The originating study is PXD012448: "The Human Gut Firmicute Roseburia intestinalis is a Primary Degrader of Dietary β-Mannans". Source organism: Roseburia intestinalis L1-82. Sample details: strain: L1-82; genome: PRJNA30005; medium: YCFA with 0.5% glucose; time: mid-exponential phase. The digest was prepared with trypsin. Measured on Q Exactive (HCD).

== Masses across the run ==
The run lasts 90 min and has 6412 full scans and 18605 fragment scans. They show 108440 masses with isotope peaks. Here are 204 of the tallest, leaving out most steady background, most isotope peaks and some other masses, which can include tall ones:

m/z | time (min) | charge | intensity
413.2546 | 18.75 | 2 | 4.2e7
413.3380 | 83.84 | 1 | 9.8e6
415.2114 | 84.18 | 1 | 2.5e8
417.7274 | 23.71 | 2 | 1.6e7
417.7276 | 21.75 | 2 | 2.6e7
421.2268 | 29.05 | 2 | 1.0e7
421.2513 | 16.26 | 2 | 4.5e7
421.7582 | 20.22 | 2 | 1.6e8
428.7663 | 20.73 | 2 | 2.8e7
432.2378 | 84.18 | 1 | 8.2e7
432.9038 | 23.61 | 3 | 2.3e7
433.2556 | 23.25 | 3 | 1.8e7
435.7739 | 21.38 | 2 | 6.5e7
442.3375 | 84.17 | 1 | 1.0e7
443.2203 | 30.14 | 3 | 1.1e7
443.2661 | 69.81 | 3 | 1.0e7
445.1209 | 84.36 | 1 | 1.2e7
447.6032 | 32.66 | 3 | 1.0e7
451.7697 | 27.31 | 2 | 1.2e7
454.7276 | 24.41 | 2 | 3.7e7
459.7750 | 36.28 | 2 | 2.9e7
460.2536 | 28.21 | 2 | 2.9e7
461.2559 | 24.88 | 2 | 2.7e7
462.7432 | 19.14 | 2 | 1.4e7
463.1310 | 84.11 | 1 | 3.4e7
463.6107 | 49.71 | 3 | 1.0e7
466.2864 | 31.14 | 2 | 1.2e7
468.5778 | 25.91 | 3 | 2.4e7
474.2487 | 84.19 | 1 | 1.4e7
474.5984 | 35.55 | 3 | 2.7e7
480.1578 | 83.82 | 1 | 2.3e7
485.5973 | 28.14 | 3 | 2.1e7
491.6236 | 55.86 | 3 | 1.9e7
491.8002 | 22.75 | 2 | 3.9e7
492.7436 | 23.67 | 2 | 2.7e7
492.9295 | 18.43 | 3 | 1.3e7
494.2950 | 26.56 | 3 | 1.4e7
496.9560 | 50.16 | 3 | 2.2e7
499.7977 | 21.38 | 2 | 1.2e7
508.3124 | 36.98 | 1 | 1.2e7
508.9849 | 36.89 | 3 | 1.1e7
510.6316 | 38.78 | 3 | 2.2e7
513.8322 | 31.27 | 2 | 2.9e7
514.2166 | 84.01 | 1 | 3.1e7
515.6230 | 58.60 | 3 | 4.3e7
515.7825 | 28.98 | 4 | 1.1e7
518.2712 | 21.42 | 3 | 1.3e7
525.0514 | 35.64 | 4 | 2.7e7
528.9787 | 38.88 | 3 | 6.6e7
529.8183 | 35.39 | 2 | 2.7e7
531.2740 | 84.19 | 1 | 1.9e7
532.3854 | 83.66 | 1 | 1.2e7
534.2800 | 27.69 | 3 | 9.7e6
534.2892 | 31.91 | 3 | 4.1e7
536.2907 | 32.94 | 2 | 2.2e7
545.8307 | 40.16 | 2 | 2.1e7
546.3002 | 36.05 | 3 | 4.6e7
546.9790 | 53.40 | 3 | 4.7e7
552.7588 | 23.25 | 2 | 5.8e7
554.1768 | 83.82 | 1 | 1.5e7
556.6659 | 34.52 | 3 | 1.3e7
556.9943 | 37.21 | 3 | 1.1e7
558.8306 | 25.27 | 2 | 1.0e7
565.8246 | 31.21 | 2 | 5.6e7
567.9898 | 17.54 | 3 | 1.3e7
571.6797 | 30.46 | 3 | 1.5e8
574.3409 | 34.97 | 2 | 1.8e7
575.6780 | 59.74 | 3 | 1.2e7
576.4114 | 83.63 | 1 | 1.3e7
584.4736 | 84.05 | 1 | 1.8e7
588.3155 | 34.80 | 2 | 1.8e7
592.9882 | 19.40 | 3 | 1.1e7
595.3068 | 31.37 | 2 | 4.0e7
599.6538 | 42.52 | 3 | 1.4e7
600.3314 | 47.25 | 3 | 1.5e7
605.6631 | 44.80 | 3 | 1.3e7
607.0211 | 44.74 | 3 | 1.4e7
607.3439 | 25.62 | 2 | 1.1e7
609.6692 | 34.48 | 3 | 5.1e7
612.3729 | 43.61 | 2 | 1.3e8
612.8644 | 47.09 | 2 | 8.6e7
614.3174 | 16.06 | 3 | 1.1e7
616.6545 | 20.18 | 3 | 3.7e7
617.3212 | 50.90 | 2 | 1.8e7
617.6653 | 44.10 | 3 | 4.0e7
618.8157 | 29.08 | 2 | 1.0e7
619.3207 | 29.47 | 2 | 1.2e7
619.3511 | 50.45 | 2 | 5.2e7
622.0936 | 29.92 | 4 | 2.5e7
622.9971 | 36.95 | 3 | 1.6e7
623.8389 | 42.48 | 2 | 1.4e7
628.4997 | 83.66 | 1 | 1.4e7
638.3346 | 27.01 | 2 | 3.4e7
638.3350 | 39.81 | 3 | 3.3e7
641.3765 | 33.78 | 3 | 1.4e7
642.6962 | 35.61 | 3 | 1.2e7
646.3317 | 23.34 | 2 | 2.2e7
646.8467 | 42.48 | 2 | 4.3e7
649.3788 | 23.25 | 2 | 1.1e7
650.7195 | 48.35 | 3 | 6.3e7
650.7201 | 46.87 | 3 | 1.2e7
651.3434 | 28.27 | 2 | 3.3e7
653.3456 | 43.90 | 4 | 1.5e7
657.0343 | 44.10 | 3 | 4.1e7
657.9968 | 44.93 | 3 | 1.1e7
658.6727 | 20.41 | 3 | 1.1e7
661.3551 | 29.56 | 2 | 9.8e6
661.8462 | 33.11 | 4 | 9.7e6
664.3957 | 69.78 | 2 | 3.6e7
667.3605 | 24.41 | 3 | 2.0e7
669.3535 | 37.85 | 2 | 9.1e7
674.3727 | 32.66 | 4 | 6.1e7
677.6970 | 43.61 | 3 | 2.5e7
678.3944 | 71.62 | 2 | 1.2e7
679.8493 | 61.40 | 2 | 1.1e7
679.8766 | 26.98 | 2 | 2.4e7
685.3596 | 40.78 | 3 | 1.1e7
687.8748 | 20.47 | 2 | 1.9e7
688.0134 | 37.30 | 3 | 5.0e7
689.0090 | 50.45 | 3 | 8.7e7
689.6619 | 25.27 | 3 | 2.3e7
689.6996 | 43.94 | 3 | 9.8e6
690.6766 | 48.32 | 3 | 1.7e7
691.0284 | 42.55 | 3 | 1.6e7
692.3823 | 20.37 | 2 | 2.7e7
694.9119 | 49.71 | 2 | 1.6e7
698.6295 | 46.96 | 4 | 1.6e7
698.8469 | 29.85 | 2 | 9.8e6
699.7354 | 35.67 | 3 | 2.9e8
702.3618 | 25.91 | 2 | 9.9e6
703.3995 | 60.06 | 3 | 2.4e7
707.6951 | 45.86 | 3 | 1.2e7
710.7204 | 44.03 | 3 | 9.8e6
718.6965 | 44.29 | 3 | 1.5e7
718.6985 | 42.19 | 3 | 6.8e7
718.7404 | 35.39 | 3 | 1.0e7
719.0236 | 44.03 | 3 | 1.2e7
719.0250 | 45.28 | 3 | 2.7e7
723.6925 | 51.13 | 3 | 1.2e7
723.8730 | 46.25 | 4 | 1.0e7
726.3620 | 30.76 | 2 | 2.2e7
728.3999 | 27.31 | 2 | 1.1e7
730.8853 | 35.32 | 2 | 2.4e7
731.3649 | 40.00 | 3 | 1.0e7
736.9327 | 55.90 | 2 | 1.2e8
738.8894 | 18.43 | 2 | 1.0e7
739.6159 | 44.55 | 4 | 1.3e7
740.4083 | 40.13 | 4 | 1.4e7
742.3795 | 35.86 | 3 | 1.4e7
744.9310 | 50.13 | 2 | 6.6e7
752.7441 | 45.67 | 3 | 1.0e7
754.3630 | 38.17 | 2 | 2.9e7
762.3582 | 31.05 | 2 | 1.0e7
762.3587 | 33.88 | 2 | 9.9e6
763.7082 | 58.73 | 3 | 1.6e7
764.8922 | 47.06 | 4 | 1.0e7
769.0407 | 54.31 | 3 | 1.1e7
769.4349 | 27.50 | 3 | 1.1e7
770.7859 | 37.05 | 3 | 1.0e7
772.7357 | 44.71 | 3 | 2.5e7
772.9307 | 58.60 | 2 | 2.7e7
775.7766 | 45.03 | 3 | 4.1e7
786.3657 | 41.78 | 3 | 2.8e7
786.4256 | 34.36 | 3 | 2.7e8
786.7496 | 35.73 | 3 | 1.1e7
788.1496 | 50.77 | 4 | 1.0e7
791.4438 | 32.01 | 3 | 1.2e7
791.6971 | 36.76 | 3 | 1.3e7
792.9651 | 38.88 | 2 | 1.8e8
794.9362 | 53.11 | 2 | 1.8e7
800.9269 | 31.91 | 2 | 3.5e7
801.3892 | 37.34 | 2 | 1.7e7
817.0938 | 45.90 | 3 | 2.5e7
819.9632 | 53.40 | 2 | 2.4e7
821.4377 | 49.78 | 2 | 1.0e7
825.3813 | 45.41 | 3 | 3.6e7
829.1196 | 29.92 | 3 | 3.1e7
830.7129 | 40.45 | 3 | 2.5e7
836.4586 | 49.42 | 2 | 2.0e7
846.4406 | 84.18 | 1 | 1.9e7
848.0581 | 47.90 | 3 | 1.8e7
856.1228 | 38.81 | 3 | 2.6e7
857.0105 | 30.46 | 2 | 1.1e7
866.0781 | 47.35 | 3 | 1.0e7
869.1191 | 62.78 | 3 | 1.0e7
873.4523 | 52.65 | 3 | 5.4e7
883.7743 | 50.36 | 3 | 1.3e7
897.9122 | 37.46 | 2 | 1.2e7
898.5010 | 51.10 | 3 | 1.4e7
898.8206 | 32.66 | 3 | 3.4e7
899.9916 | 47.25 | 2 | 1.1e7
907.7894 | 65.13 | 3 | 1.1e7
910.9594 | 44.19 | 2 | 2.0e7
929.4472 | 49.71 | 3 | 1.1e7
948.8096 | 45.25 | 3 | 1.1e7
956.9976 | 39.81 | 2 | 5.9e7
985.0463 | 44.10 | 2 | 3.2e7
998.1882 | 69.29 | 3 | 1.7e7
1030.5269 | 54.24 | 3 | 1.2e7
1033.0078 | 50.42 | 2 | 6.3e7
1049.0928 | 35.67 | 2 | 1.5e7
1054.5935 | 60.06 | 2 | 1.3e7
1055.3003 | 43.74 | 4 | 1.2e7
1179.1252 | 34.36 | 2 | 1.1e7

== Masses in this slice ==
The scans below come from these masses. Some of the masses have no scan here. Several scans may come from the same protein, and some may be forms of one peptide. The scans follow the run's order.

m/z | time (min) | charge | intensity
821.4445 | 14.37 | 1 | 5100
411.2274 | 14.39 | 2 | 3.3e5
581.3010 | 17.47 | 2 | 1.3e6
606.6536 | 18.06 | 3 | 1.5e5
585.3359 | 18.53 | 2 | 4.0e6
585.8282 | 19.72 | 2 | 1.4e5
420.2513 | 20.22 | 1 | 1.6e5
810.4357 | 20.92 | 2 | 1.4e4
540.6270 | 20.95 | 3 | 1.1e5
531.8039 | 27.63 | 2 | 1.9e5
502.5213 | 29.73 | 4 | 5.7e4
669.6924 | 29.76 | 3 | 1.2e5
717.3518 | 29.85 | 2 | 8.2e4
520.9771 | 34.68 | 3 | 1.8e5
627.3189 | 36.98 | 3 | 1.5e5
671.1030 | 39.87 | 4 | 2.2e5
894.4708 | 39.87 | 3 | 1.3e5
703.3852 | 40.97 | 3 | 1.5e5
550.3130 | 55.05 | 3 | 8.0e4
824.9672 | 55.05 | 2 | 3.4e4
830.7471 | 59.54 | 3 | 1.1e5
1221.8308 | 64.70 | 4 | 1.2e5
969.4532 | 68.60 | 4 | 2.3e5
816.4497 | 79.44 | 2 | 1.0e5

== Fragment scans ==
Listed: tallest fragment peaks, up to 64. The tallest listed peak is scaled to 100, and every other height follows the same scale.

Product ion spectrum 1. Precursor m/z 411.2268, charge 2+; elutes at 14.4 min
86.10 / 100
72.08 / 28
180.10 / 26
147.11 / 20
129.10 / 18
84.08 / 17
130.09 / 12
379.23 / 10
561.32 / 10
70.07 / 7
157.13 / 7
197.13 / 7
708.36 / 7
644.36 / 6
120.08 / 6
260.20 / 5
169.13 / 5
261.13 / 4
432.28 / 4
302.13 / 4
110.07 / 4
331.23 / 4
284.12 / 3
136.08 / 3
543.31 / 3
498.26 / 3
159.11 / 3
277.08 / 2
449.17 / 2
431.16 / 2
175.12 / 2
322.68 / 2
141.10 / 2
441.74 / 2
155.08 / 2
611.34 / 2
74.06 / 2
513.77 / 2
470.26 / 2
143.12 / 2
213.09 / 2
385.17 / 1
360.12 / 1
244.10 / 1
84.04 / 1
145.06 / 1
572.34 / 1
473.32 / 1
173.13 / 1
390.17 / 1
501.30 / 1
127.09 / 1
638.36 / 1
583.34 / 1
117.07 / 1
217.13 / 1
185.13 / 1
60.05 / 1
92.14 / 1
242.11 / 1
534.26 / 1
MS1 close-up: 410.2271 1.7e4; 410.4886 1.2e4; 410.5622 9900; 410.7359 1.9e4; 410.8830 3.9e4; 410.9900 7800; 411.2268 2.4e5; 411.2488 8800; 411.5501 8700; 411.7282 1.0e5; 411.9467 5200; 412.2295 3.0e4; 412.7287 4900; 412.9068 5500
Assignment: LM(ox)ETAIK
How sure: very high
Next best: none in contention
Explained peaks: {"y1": 147.11, "y2": 260.20, "y3": 331.23, "y4": 432.28, "y5": 561.32, "y6": 708.36, "b2": 261.13, "b3": 390.17, "y1-H2O": 129.10, "y1-NH3": 130.09, "y5-H2O": 543.31, "y6-CH4SO": 644.36, "b2-CH4SO": 197.13, "b5-CH4SO": 498.26, "b6-CH4SO": 611.34, "parent-CH4SO²⁺": 379.23, "internal AI-CO": 157.13, "internal AI": 185.13, "internal M(ox)E": 277.08, "internal ETA-H2O": 284.12, "internal ETA": 302.13, "internal M(ox)ETA": 449.17, "imm. T": 74.06, "imm. E-H2O": 84.04, "imm. K-NH3": 84.08, "imm. L/I": 86.10}

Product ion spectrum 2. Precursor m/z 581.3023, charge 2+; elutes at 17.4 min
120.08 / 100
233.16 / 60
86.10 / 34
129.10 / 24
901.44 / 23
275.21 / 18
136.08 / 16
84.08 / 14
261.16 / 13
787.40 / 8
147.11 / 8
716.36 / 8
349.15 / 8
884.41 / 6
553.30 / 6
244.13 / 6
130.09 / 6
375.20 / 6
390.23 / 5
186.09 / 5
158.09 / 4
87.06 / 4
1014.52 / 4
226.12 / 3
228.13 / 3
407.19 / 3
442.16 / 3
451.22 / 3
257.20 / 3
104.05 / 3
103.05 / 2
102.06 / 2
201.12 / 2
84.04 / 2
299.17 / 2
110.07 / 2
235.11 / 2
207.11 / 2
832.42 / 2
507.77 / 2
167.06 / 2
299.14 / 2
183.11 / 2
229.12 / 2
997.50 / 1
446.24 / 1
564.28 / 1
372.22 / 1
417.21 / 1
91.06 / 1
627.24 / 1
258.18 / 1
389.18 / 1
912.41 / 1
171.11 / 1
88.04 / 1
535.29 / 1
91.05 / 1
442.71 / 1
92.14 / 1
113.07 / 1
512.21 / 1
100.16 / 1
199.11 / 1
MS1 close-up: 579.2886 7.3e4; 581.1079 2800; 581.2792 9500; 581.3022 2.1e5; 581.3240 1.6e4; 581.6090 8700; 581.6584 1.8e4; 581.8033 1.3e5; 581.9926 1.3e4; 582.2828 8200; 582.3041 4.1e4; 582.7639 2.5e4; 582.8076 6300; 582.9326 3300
Assignment: FLNAYYDKK
How sure: very high
Next best: none in contention
Explained peaks: {"y1": 147.11, "y2": 275.21, "y3": 390.23, "y4": 553.30, "y5": 716.36, "y6": 787.40, "y7": 901.44, "y7²⁺": 451.22, "y8": 1014.52, "y8²⁺": 507.77, "b2": 261.16, "b3": 375.20, "b4": 446.24, "y1-H2O": 129.10, "y1-NH3": 130.09, "y2-H2O": 257.20, "y2-NH3": 258.18, "y3-H2O": 372.22, "y4-H2O": 535.29, "y7-NH3": 884.41, "y7-NH3²⁺": 442.71, "y8-NH3": 997.50, "a2": 233.16, "internal NA-CO": 158.09, "internal NA": 186.09, "internal AY-CO": 207.11, "internal LN": 228.13, "internal AY": 235.11, "internal DK": 244.13, "internal LNA": 299.17, "internal NAY": 349.15, "internal YDK": 407.19, "internal YYD": 442.16, "internal NAYY": 512.21, "imm. K-NH3": 84.08, "imm. L/I": 86.10, "imm. N": 87.06, "imm. D": 88.04, "imm. F": 120.08, "imm. Y": 136.08}

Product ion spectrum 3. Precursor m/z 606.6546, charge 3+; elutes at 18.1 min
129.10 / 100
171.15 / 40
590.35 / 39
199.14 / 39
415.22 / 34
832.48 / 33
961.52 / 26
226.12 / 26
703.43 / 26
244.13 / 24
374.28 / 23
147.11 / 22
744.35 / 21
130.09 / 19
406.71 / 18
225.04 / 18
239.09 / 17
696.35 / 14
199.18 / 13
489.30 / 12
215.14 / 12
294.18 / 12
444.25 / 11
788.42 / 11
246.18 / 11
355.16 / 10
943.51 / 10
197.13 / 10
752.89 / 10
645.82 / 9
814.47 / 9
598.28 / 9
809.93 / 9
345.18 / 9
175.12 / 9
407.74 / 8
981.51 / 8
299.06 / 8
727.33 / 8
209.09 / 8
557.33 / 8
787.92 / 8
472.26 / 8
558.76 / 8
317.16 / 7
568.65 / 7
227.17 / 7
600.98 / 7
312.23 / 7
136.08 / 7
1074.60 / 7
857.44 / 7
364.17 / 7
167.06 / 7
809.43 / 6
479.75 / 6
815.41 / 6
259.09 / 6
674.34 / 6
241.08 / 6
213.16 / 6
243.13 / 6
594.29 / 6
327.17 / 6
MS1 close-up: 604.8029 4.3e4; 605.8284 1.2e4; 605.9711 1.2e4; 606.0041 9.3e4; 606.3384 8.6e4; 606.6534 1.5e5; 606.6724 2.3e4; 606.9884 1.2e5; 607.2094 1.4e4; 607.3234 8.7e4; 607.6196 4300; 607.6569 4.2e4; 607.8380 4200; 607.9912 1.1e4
Assignment: LEIAVSDEEMAARK(cam)AK
How sure: very low
Next best: none in contention
Explained peaks: {"y1": 147.11, "y7": 832.48, "y8": 961.52, "y12²⁺": 696.35, "y14²⁺": 788.42, "b2": 243.13, "b8": 857.44, "y1-H2O": 129.10, "y1-NH3": 130.09, "y8-H2O": 943.51, "y8-H2O²⁺": 472.26, "y10-H2O²⁺": 594.29, "a2": 215.14, "parent-NH3³⁺": 600.98}

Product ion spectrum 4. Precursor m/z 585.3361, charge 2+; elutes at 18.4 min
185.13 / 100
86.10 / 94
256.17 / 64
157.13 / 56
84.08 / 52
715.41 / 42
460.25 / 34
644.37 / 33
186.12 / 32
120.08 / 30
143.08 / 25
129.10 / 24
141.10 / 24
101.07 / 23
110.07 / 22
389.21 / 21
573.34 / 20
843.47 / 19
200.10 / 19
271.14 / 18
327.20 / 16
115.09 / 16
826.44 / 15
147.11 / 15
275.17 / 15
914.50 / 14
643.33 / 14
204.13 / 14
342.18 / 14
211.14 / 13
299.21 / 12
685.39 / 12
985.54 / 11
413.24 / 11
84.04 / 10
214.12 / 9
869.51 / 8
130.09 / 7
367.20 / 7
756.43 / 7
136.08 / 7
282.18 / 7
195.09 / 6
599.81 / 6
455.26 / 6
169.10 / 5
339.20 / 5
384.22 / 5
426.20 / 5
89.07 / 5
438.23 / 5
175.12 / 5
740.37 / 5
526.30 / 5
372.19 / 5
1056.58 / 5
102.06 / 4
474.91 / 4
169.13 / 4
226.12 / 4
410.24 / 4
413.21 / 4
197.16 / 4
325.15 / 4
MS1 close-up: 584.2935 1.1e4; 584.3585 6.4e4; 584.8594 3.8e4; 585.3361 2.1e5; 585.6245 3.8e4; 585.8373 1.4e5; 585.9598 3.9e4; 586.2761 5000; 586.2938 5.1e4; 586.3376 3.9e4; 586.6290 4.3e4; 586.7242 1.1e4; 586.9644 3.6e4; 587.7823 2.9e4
Assignment: LAAAQAAIANAGK
How sure: very high
Next best: none in contention
Explained peaks: {"y1": 147.11, "y2": 204.13, "y3": 275.17, "y4": 389.21, "y5": 460.25, "y6": 573.34, "y7": 644.37, "y8": 715.41, "y9": 843.47, "y10": 914.50, "y11": 985.54, "y12": 1056.58, "b2": 185.13, "b3": 256.17, "b4": 327.20, "b5": 455.26, "b6": 526.30, "y1-H2O": 129.10, "y1-NH3": 130.09, "y2-H2O": 186.12, "y4-NH3": 372.19, "y9-NH3": 826.44, "b5-NH3": 438.23, "a2": 157.13, "a4": 299.21, "internal AA-CO": 115.09, "internal AA": 143.08, "internal AQ": 200.10, "internal AAA": 214.12, "internal AAQ": 271.14, "internal AAAQ": 342.18, "internal QAAI": 384.22, "imm. Q-NH3": 84.04, "imm. K-NH3": 84.08, "imm. L/I": 86.10, "imm. Q": 101.07}

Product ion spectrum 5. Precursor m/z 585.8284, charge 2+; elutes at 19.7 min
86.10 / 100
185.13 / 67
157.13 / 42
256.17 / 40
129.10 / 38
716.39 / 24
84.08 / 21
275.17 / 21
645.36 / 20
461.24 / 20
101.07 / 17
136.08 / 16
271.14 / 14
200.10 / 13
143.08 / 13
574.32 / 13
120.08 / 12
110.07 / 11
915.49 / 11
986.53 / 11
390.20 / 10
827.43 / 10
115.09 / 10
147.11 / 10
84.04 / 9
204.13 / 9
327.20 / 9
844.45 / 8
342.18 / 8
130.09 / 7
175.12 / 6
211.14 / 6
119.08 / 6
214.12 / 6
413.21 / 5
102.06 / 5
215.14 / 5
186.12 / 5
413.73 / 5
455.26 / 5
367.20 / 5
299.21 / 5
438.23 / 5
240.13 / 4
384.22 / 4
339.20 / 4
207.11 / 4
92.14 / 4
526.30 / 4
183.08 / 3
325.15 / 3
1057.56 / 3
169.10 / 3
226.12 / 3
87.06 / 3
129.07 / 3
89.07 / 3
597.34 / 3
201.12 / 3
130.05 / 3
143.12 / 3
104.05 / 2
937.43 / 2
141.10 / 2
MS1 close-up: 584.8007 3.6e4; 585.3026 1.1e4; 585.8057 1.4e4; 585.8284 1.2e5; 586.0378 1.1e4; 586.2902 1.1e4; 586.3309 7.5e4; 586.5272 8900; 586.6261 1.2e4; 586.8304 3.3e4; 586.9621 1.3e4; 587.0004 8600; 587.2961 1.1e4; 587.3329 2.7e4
Against scan 4, the neutral mass is about 0.98 Da heavier. Shared peaks include that scan's b2, b3, b4, b5, b6, y1, y2 and y3. Moved by the same mass: scan 4's y4 to 390.20, y5 to 461.24, y6 to 574.32, y7 to 645.36, y8 to 716.39.
Assignment: LAAAQAAIAN(deam)AGK
How sure: very high
Next best: none in contention
Explained peaks: {"y1": 147.11, "y2": 204.13, "y3": 275.17, "y4": 390.20, "y5": 461.24, "y6": 574.32, "y7": 645.36, "y8": 716.39, "y9": 844.45, "y10": 915.49, "y11": 986.53, "y12": 1057.56, "b2": 185.13, "b3": 256.17, "b4": 327.20, "b5": 455.26, "b6": 526.30, "b7": 597.34, "y1-H2O": 129.10, "y1-NH3": 130.09, "y2-H2O": 186.12, "y9-NH3": 827.43, "b5-NH3": 438.23, "a2": 157.13, "a4": 299.21, "internal AA-CO": 115.09, "internal AG": 129.07, "internal AA": 143.08, "internal AQ": 200.10, "internal AAA": 214.12, "internal AAQ": 271.14, "internal AAAQ": 342.18, "internal QAAI": 384.22, "imm. Q-NH3": 84.04, "imm. K-NH3": 84.08, "imm. L/I": 86.10, "imm. Q": 101.07}

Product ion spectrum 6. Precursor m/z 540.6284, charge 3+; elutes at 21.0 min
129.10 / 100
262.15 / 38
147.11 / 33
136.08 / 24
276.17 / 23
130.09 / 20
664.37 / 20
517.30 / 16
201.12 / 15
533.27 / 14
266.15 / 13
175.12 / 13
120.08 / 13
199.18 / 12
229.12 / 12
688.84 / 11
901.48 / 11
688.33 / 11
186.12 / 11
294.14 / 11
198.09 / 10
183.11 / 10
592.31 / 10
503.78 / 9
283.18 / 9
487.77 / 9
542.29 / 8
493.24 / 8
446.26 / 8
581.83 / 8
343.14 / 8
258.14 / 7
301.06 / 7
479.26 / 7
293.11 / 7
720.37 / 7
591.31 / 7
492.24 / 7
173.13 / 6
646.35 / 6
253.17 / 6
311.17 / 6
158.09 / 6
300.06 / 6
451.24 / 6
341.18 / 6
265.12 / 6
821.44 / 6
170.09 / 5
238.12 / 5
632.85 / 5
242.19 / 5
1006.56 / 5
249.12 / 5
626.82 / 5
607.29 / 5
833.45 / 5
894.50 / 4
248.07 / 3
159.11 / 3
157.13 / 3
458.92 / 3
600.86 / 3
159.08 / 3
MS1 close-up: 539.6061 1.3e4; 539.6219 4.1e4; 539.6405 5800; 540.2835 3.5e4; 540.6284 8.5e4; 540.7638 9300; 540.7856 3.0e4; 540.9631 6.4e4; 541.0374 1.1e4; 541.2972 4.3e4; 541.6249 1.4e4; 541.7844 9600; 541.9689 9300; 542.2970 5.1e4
Assignment: LDQTGVGKLM(ox)ETAIK
How sure: high
Next best: none in contention
Explained peaks: {"y1": 147.11, "y7": 821.44, "y9": 1006.56, "y9²⁺": 503.78, "y11²⁺": 581.83, "b2": 229.12, "y1-H2O": 129.10, "y1-NH3": 130.09, "y2-H2O": 242.19, "b9-H2O": 894.50, "a2": 201.12}

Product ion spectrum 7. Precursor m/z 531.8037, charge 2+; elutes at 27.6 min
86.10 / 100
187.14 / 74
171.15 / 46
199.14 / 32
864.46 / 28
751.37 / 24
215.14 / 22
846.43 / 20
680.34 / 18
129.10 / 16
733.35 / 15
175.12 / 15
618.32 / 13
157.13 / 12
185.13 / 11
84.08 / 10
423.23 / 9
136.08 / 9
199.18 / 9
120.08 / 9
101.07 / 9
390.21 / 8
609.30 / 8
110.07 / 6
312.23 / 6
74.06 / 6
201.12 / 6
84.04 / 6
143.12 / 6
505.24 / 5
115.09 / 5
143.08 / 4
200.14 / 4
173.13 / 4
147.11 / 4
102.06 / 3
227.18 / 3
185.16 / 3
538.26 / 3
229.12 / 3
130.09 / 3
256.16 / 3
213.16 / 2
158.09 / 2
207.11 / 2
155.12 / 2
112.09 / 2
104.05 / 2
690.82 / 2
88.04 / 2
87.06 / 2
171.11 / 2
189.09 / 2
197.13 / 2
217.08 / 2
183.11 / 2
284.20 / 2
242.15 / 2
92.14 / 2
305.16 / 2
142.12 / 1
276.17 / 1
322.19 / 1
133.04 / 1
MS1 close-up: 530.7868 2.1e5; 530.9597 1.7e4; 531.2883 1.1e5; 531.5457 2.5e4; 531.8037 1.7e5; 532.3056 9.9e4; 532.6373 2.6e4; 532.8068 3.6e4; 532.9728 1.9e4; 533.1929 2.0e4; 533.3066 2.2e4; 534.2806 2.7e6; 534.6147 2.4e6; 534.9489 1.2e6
Assignment: VVLAAADTFR
How sure: very high
Next best: none in contention
Explained peaks: {"y1": 175.12, "y2": 322.19, "y3": 423.23, "y4": 538.26, "y5": 609.30, "y6": 680.34, "y7": 751.37, "y8": 864.46, "b2": 199.14, "b3": 312.23, "y1-NH3": 158.09, "y2-NH3": 305.16, "a2": 171.15, "internal AA-CO": 115.09, "internal AA": 143.08, "internal LA-CO": 157.13, "internal LA": 185.13, "internal VL-CO": 185.16, "internal DT-CO": 189.09, "internal VL": 213.16, "internal DT": 217.08, "internal LAA": 256.16, "internal VLA": 284.20, "imm. T": 74.06, "imm. L/I": 86.10, "imm. D": 88.04, "imm. R-NH3": 112.09, "imm. F": 120.08}

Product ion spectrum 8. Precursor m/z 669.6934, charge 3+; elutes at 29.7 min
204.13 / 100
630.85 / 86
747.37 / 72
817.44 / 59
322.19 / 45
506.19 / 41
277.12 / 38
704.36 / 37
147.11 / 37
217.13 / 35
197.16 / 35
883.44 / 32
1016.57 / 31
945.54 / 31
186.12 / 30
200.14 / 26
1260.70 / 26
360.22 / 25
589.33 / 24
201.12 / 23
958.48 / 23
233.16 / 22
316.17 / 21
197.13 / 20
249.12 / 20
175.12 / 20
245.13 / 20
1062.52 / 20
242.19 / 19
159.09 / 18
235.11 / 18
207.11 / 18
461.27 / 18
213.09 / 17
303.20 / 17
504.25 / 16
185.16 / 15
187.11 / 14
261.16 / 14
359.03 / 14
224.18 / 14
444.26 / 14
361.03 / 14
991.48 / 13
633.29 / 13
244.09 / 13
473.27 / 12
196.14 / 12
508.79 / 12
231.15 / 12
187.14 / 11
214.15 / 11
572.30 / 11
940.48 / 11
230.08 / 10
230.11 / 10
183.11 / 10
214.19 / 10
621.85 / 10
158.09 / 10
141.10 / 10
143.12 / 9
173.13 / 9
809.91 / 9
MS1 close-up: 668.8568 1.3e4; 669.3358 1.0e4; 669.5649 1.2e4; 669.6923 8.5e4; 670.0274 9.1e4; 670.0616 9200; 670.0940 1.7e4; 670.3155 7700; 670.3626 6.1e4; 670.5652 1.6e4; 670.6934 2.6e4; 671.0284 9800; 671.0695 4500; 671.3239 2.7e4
Assignment: KIFENDPFAKLDQTGVGK
How sure: very high
Next best: none in contention
Explained peaks: {"y1": 147.11, "y2": 204.13, "y3": 303.20, "y4": 360.22, "y5": 461.27, "y6": 589.33, "y7": 704.36, "y8": 817.44, "y9": 945.54, "y9²⁺": 473.27, "y10": 1016.57, "y10²⁺": 508.79, "y12": 1260.70, "y12²⁺": 630.85, "y15²⁺": 809.91, "y16²⁺": 883.44, "b2": 242.19, "b6": 747.37, "b8": 991.48, "b9": 1062.52, "y2-NH3": 187.11, "y6-NH3": 572.30, "y12-H2O²⁺": 621.85, "b2-H2O": 224.18, "b3-H2O²⁺": 186.12, "a2": 214.19, "internal AK": 200.14, "internal DP": 213.09, "internal PF-CO": 217.13, "internal ND": 230.08, "internal QT": 230.11, "internal IF-CO": 233.16, "internal EN": 244.09, "internal PF": 245.13, "internal FE-CO": 249.12, "internal IF": 261.16, "internal FE": 277.12, "internal PFA": 316.17, "internal PFAK": 444.26, "internal FEND": 506.19}

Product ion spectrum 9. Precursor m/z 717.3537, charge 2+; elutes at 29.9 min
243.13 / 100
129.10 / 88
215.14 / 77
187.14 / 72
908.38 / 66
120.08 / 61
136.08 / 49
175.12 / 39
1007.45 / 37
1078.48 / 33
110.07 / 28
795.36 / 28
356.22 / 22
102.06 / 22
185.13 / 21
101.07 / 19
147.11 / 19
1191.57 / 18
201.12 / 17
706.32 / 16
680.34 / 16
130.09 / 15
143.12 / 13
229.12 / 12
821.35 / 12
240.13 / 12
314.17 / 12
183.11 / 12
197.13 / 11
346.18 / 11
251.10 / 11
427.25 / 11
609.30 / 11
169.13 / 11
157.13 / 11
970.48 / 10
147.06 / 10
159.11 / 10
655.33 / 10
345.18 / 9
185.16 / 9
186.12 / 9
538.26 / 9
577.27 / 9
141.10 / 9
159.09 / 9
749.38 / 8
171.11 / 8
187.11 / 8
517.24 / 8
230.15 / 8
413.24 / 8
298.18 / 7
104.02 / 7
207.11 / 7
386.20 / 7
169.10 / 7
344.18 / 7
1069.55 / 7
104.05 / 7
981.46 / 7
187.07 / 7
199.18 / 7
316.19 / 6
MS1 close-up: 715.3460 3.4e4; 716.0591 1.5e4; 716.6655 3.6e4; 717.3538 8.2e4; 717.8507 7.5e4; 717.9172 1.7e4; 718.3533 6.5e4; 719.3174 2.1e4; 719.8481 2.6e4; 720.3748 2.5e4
Assignment: LEIAVSDEEMAAR
How sure: very high
Next best: none in contention
Explained peaks: {"y1": 175.12, "y5": 577.27, "y6": 706.32, "y7": 821.35, "y8": 908.38, "y9": 1007.45, "y10": 1078.48, "y11": 1191.57, "b2": 243.13, "b3": 356.22, "b4": 427.25, "a2": 215.14, "internal EIA": 314.17, "internal EIAV": 413.24, "imm. E": 102.06, "imm. M": 104.05}

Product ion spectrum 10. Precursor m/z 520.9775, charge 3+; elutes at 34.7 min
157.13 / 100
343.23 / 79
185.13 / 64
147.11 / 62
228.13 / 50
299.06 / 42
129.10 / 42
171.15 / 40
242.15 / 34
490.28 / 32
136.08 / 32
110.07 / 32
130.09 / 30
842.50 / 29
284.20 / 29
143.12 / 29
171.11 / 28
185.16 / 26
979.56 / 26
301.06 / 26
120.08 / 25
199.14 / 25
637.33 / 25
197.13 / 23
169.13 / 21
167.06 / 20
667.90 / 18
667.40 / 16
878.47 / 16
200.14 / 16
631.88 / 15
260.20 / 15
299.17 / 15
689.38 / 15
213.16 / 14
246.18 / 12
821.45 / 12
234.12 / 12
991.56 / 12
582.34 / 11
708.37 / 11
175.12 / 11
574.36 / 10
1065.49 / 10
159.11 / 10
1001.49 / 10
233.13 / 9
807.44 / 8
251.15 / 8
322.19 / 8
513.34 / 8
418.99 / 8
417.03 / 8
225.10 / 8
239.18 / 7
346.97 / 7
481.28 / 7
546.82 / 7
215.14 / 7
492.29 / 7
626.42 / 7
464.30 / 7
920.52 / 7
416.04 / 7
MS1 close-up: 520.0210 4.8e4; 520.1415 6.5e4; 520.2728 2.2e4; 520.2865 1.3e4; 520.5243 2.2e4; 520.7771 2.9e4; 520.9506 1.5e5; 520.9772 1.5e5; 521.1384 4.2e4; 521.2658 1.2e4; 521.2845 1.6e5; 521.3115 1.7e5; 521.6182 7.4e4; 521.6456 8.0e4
Assignment: GGIAVAIHSELGIPVK
How sure: very high
Next best: none in contention
Explained peaks: {"y1": 147.11, "y2": 246.18, "y3": 343.23, "y5": 513.34, "y6": 626.42, "y8": 842.50, "y9": 979.56, "y9²⁺": 490.28, "y10²⁺": 546.82, "y11²⁺": 582.34, "y12²⁺": 631.88, "y13²⁺": 667.40, "b3": 228.13, "b4": 299.17, "y1-H2O": 129.10, "y1-NH3": 130.09, "y9-H2O²⁺": 481.28, "a3": 200.14, "internal GIA": 242.15, "internal AIH": 322.19, "imm. H": 110.07, "y13²⁺ M+1": 667.90}
Likely interfering peptide: ALVVLNDM(ox)DTNVIK (3+, m/z 520.95): b2 185.13, y2 260.20, b3 284.20, y5 574.36, y6 689.38, y9 1065.49

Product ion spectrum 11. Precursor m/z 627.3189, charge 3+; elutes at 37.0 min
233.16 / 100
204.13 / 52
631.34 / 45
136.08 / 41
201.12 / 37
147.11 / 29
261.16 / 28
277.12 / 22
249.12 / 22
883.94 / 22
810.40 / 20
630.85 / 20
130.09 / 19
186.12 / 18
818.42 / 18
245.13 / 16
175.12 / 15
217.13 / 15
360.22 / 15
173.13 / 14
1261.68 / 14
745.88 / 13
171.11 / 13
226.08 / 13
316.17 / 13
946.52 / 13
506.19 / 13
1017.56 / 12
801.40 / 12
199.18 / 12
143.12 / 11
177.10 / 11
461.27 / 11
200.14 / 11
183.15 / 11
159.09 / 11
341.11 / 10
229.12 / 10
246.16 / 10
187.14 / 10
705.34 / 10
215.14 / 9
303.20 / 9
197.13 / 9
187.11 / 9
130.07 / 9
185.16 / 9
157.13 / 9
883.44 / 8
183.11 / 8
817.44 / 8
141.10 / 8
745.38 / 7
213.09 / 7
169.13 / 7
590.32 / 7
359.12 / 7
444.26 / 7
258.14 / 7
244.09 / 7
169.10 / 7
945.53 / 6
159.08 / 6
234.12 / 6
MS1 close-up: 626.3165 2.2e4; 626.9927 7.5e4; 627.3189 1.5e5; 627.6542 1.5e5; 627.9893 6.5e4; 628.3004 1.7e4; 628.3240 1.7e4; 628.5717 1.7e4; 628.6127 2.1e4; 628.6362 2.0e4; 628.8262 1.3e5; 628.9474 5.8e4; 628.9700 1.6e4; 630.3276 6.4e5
Relative to scan 8, this peptide measures about 127.12 Da lighter. Recurring here: that scan's y1, y2, y3, y4 and y5. Moved by the same mass: scan 8's y9 to 818.42 (y8 here).
Assignment: IFENDPFAKLDQ(deam)TGVGK
How sure: very high
Next best: none in contention
Explained peaks: {"y1": 147.11, "y2": 204.13, "y3": 303.20, "y4": 360.22, "y5": 461.27, "y6": 590.32, "y7": 705.34, "y8": 818.42, "y9": 946.52, "y10": 1017.56, "y12": 1261.68, "y12²⁺": 631.34, "y14²⁺": 745.88, "y15²⁺": 810.40, "y16²⁺": 883.94, "b2": 261.16, "y1-NH3": 130.09, "y2-H2O": 186.12, "y2-NH3": 187.11, "y8-NH3": 801.40, "a2": 233.16, "internal TG": 159.08, "internal AK": 200.14, "internal LD-CO": 201.12, "internal DP": 213.09, "internal PF-CO": 217.13, "internal EN-H2O": 226.08, "internal LD": 229.12, "internal EN": 244.09, "internal PF": 245.13, "internal FE-CO": 249.12, "internal TGV": 258.14, "internal FE": 277.12, "internal PFA": 316.17, "internal END-H2O": 341.11, "internal END": 359.12, "internal PFAK": 444.26, "internal FEND": 506.19}

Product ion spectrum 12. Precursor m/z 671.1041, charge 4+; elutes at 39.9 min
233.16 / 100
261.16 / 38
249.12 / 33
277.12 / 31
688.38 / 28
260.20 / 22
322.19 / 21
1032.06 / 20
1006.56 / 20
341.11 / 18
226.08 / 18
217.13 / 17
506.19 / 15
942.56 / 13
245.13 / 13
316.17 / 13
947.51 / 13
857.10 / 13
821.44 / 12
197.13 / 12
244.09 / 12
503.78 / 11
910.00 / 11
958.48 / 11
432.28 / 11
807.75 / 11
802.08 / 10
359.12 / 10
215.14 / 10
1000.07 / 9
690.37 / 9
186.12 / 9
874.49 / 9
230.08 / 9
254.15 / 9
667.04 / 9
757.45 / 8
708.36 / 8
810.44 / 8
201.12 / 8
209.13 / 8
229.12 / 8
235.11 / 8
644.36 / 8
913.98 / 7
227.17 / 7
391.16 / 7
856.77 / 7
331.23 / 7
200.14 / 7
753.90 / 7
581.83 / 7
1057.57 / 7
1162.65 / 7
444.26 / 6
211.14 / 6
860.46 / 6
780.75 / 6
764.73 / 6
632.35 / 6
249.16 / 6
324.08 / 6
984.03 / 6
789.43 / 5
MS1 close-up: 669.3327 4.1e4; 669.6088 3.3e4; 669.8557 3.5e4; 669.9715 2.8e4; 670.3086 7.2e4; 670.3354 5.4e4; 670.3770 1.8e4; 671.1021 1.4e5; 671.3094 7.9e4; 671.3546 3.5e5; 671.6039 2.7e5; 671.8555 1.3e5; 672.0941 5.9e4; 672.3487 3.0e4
Relative to scan 6, this peptide measures about 1061.52 Da heavier. The peaks in common include that scan's y7, y9, y9²⁺ and y11²⁺.
Assignment: IFENDPFAKLDQTGVGKLM(ox)ETAIK
How sure: very high
Next best: none in contention
Explained peaks: {"y2": 260.20, "y3": 331.23, "y4": 432.28, "y6": 708.36, "y7": 821.44, "y9": 1006.56, "y9²⁺": 503.78, "y11": 1162.65, "y11²⁺": 581.83, "y12²⁺": 632.35, "y14²⁺": 753.90, "y15²⁺": 810.44, "y16²⁺": 874.49, "y17²⁺": 910.00, "y19²⁺": 1032.06, "y19³⁺": 688.38, "y21³⁺": 764.73, "y22³⁺": 807.75, "y23³⁺": 856.77, "b2": 261.16, "y6-CH4SO": 644.36, "y7-CH4SO": 757.45, "y9-CH4SO": 942.56, "y19-CH4SO²⁺": 1000.07, "a2": 233.16, "internal GK": 186.12, "internal AK": 200.14, "internal LD-CO": 201.12, "internal PF-CO": 217.13, "internal EN-H2O": 226.08, "internal LD": 229.12, "internal ND": 230.08, "internal EN": 244.09, "internal PF": 245.13, "internal FE-CO": 249.12, "internal FE": 277.12, "internal PFA": 316.17, "internal END-H2O": 341.11, "internal END": 359.12, "internal FEN": 391.16, "internal PFAK": 444.26, "internal FEND": 506.19, "y23³⁺ M+1": 857.10}

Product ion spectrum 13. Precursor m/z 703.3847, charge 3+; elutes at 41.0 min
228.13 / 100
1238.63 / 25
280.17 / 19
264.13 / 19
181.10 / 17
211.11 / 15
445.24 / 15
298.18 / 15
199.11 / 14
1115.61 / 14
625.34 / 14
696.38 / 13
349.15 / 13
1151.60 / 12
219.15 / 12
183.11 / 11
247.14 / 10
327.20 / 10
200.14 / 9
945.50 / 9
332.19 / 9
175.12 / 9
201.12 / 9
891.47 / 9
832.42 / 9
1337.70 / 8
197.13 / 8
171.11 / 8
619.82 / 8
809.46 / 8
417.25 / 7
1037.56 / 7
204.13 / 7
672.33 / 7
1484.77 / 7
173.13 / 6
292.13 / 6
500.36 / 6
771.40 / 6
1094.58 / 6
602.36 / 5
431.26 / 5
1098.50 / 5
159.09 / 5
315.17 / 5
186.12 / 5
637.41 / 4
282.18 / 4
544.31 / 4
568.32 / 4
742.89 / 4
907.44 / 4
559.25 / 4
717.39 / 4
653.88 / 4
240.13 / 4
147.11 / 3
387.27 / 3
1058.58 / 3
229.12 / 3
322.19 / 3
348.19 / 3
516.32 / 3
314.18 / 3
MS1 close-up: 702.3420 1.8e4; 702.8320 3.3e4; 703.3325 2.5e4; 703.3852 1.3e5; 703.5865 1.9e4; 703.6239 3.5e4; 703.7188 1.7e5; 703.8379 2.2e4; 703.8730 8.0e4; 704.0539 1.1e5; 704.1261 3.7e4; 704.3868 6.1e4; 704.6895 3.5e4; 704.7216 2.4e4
Assignment: INVPTVFVSGGPMLAGHVQGK
How sure: very high
Next best: none in contention
Explained peaks: {"y1": 147.11, "y2": 204.13, "y3": 332.19, "y4": 431.26, "y5": 568.32, "y6": 625.34, "y7": 696.38, "y8": 809.46, "y10": 1037.56, "y11": 1094.58, "y12": 1151.60, "y13": 1238.63, "y13²⁺": 619.82, "y14": 1337.70, "y15": 1484.77, "y15²⁺": 742.89, "y18²⁺": 891.47, "b2": 228.13, "b3": 327.20, "y2-H2O": 186.12, "y3-H2O": 314.18, "y3-NH3": 315.17, "b2-NH3": 211.11, "a2": 200.14, "internal PT-CO": 171.11, "internal TV-CO": 173.13, "internal PT-H2O": 181.10, "internal TV-H2O": 183.11, "internal VP": 197.13, "internal PT": 199.11, "internal TV": 201.12, "internal VF-CO": 219.15, "internal VF": 247.14, "internal VPT-H2O": 280.17, "internal VPT": 298.18, "internal TVF": 348.19, "internal PTVF": 445.24, "internal PTVFV": 544.31}

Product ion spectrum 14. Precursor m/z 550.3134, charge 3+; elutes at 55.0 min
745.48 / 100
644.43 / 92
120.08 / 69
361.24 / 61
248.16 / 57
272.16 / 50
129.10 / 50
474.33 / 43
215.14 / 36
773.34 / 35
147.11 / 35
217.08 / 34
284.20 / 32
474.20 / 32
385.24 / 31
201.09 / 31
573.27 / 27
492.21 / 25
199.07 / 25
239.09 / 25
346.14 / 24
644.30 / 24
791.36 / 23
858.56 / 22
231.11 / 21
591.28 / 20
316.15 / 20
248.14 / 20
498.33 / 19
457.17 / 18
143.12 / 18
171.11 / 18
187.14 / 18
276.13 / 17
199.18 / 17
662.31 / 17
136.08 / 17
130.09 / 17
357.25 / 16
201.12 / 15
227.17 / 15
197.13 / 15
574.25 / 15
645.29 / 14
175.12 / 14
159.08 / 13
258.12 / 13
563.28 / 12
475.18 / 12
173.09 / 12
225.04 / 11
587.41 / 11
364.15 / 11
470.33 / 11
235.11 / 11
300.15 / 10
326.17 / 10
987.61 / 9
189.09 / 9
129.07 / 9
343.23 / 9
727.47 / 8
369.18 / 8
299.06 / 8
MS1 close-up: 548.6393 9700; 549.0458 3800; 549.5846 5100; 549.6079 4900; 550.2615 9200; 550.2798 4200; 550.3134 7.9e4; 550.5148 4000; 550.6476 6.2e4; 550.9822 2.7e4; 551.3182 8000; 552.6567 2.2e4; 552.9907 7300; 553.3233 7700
Assignment: QFSEVAEITGIILTK
How sure: very high
Next best: none in contention
Explained peaks: {"y1": 147.11, "y2": 248.16, "y3": 361.24, "y4": 474.33, "y5": 587.41, "y6": 644.43, "y7": 745.48, "y8": 858.56, "y9": 987.61, "b2": 276.13, "b4": 492.21, "b5": 591.28, "b6": 662.31, "b7": 791.36, "y1-H2O": 129.10, "y1-NH3": 130.09, "y3-H2O": 343.23, "y7-H2O": 727.47, "b2-H2O": 258.12, "b3-NH3": 346.14, "b4-H2O": 474.20, "b4-NH3": 475.18, "b5-H2O": 573.27, "b5-NH3": 574.25, "b6-H2O": 644.30, "b7-H2O": 773.34, "a2": 248.14, "a5": 563.28, "internal VA-CO": 143.12, "internal TG": 159.08, "internal VA": 171.11, "internal AE-CO": 173.09, "internal IT-CO": 187.14, "internal SE-CO": 189.09, "internal IT-H2O": 197.13, "internal SE-H2O": 199.07, "internal II-CO": 199.18, "internal AE": 201.09, "internal IT": 215.14, "internal SE": 217.08, "internal II": 227.17, "internal FS": 235.11, "internal ITG": 272.16, "internal GII": 284.20, "internal EVA": 300.15, "internal SEV": 316.15, "internal FSE": 364.15, "internal ITGI": 385.24, "imm. F": 120.08}

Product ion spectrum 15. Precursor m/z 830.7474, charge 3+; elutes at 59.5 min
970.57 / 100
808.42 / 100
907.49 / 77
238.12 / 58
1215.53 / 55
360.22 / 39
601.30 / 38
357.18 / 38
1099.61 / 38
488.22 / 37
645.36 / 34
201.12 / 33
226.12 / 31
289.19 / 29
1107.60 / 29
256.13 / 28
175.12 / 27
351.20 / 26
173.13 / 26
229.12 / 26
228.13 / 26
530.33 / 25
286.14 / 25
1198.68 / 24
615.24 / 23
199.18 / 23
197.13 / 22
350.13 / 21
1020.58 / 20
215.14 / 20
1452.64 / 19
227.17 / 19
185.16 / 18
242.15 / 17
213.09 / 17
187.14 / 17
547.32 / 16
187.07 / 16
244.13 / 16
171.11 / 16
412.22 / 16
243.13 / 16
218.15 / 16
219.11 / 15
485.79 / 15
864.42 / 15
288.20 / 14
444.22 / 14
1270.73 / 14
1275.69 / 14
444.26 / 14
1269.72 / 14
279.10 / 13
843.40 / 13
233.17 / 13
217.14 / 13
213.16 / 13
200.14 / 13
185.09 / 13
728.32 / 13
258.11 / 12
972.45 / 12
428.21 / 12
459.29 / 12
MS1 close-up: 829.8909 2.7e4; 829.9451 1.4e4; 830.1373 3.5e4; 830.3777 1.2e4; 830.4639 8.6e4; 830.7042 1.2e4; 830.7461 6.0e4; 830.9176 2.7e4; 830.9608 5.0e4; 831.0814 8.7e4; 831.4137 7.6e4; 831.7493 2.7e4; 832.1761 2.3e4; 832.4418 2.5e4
Assignment: AGVEMIGGQEGADPASIVYDAVAAAK
How sure: very high
Next best: none in contention
Explained peaks: {"y2": 218.15, "y3": 289.19, "y4": 360.22, "y5": 459.29, "y6": 530.33, "y7": 645.36, "y8": 808.42, "y9": 907.49, "y10": 1020.58, "y11": 1107.60, "y13": 1275.69, "b3": 228.13, "b4": 357.18, "b5": 488.22, "b6": 601.30, "b9": 843.40, "b10": 972.45, "b13": 1215.53, "y2-NH3": 201.12, "b16-H2O": 1452.64, "a3": 200.14, "internal IG": 171.11, "internal DP-CO": 185.09, "internal IV-CO": 185.16, "internal EG": 187.07, "internal DP": 213.09, "internal IV": 213.16, "internal VE": 229.12, "internal PAS-H2O": 238.12, "internal AVA": 242.15, "internal PAS": 256.13, "internal QE": 258.11, "internal YD": 279.10, "internal GVE": 286.14, "internal YDA": 350.13}

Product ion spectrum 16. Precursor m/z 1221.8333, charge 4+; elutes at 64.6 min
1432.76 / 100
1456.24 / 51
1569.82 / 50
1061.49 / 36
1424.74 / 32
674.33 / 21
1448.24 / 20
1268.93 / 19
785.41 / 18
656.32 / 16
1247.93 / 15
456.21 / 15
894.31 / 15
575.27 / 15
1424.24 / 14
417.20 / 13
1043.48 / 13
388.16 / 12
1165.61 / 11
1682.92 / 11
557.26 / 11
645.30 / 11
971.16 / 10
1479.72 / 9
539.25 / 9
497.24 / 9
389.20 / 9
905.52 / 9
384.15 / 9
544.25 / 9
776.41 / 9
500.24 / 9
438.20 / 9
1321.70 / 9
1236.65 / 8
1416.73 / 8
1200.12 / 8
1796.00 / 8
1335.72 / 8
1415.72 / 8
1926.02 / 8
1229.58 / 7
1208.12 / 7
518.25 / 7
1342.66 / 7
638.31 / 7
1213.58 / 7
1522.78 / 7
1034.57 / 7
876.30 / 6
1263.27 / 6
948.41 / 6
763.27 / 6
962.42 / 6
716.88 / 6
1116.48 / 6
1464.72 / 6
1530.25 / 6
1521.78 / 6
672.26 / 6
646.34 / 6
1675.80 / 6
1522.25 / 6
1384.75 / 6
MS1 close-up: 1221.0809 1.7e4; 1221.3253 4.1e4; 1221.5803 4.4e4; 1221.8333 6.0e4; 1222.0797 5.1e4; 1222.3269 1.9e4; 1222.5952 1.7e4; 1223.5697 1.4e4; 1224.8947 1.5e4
Assignment: unassigned

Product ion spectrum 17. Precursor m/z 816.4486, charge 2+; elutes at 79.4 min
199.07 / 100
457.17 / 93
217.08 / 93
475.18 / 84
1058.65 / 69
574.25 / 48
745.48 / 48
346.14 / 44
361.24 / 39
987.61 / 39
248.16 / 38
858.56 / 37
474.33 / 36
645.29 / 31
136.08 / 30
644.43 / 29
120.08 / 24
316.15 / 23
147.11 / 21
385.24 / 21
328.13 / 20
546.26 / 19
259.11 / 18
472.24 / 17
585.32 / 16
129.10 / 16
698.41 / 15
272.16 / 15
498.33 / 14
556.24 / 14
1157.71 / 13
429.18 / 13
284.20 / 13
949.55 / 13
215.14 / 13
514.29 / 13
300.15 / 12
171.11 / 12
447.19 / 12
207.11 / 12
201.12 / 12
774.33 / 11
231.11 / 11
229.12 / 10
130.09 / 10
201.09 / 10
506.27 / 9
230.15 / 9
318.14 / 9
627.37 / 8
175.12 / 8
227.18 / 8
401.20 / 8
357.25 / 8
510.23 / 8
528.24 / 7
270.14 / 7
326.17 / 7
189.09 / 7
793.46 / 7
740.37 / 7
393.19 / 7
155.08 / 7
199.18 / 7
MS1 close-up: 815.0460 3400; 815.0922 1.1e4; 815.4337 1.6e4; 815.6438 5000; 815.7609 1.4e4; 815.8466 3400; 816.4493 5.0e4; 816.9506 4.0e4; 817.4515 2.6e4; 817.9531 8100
Against scan 14, the neutral mass is about 17.04 Da lighter. Shared peaks include scan 14's y1, y2, y3, y4, y6, y7, y8 and y9. Moved by the same mass: scan 14's b4 to 475.18, b5 to 574.25, b6 to 645.29, b7 to 774.33.
Assignment: (pyro)-QFSEVAEITGIILTK
How sure: very high
Next best: none in contention
Explained peaks: {"y1": 147.11, "y2": 248.16, "y3": 361.24, "y4": 474.33, "y6": 644.43, "y7": 745.48, "y8": 858.56, "y9": 987.61, "y10": 1058.65, "y11": 1157.71, "b2": 259.11, "b3": 346.14, "b4": 475.18, "b5": 574.25, "b6": 645.29, "b7": 774.33, "y1-H2O": 129.10, "y1-NH3": 130.09, "y2-H2O": 230.15, "b3-H2O": 328.13, "b4-H2O": 457.17, "b5-H2O": 556.24, "a2": 231.11, "a3": 318.14, "a4": 447.19, "a5": 546.26, "internal VA": 171.11, "internal SE-CO": 189.09, "internal SE-H2O": 199.07, "internal II-CO": 199.18, "internal AE": 201.09, "internal EV-CO": 201.12, "internal IT": 215.14, "internal SE": 217.08, "internal II": 227.18, "internal EV": 229.12, "internal ITG": 272.16, "internal GII": 284.20, "internal EVA": 300.15, "internal SEV": 316.15, "internal ITGI": 385.24, "internal EITG": 401.20, "imm. F": 120.08}

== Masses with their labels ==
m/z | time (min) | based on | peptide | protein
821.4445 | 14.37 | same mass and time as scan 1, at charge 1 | LM(ox)ETAIK | ppdK
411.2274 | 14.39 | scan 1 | LM(ox)ETAIK | ppdK
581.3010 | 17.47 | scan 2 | FLNAYYDKK | ppdK
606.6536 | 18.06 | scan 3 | LEIAVSDEEMAARK(cam)AK (only a guess) | Dihydroxy-acid dehydratase (A0AAQ2UDI1), if the peptide is right
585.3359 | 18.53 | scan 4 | LAAAQAAIANAGK | ppdK
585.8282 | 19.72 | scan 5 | LAAAQAAIAN(deam)AGK | ppdK
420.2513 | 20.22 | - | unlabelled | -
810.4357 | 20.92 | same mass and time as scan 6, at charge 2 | LDQTGVGKLM(ox)ETAIK | ppdK
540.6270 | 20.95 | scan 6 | LDQTGVGKLM(ox)ETAIK | ppdK
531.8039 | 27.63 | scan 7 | VVLAAADTFR | ftsY
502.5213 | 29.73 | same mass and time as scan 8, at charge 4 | KIFENDPFAKLDQTGVGK | ppdK
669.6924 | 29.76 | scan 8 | KIFENDPFAKLDQTGVGK | ppdK
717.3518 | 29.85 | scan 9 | LEIAVSDEEMAAR | Dihydroxy-acid dehydratase (A0AAQ2UDI1)
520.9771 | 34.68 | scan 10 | GGIAVAIHSELGIPVK | ftsY
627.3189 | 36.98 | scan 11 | IFENDPFAKLDQ(deam)TGVGK | ppdK
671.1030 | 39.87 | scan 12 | IFENDPFAKLDQTGVGKLM(ox)ETAIK | ppdK
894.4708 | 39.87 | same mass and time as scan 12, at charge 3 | IFENDPFAKLDQTGVGKLM(ox)ETAIK | ppdK
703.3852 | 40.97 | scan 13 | INVPTVFVSGGPMLAGHVQGK | Dihydroxy-acid dehydratase (A0AAQ2UDI1)
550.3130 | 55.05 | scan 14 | QFSEVAEITGIILTK | ftsY
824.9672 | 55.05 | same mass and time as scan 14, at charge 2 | QFSEVAEITGIILTK | ftsY
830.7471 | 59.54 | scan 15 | AGVEMIGGQEGADPASIVYDAVAAAK | ftsY
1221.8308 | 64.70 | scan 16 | unlabelled | -
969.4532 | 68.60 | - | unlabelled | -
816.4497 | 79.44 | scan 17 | (pyro)-QFSEVAEITGIILTK | ftsY

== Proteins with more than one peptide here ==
- Scans 1, 2, 4, 5, 6, 8, 11 and 12: 7 peptides of Pyruvate, phosphate dikinase (ppdK, A0AAQ2UFV3). These scans cover residues 789-821 and 868-880 of its 880 residues.
- Scans 7, 10, 14, 15 and 17: 4 peptides of Signal recognition particle receptor FtsY (ftsY, C7GEW1). These scans cover residues 137-146, 160-185, 246-260 and 267-282 of its 314 residues.
- Scans 9 and 13: 2 peptides of Dihydroxy-acid dehydratase (ilvD_1, A0AAQ2UDI1). These scans cover residues 133-153 and 507-519 of its 558 residues. Scan 3 may belong here too.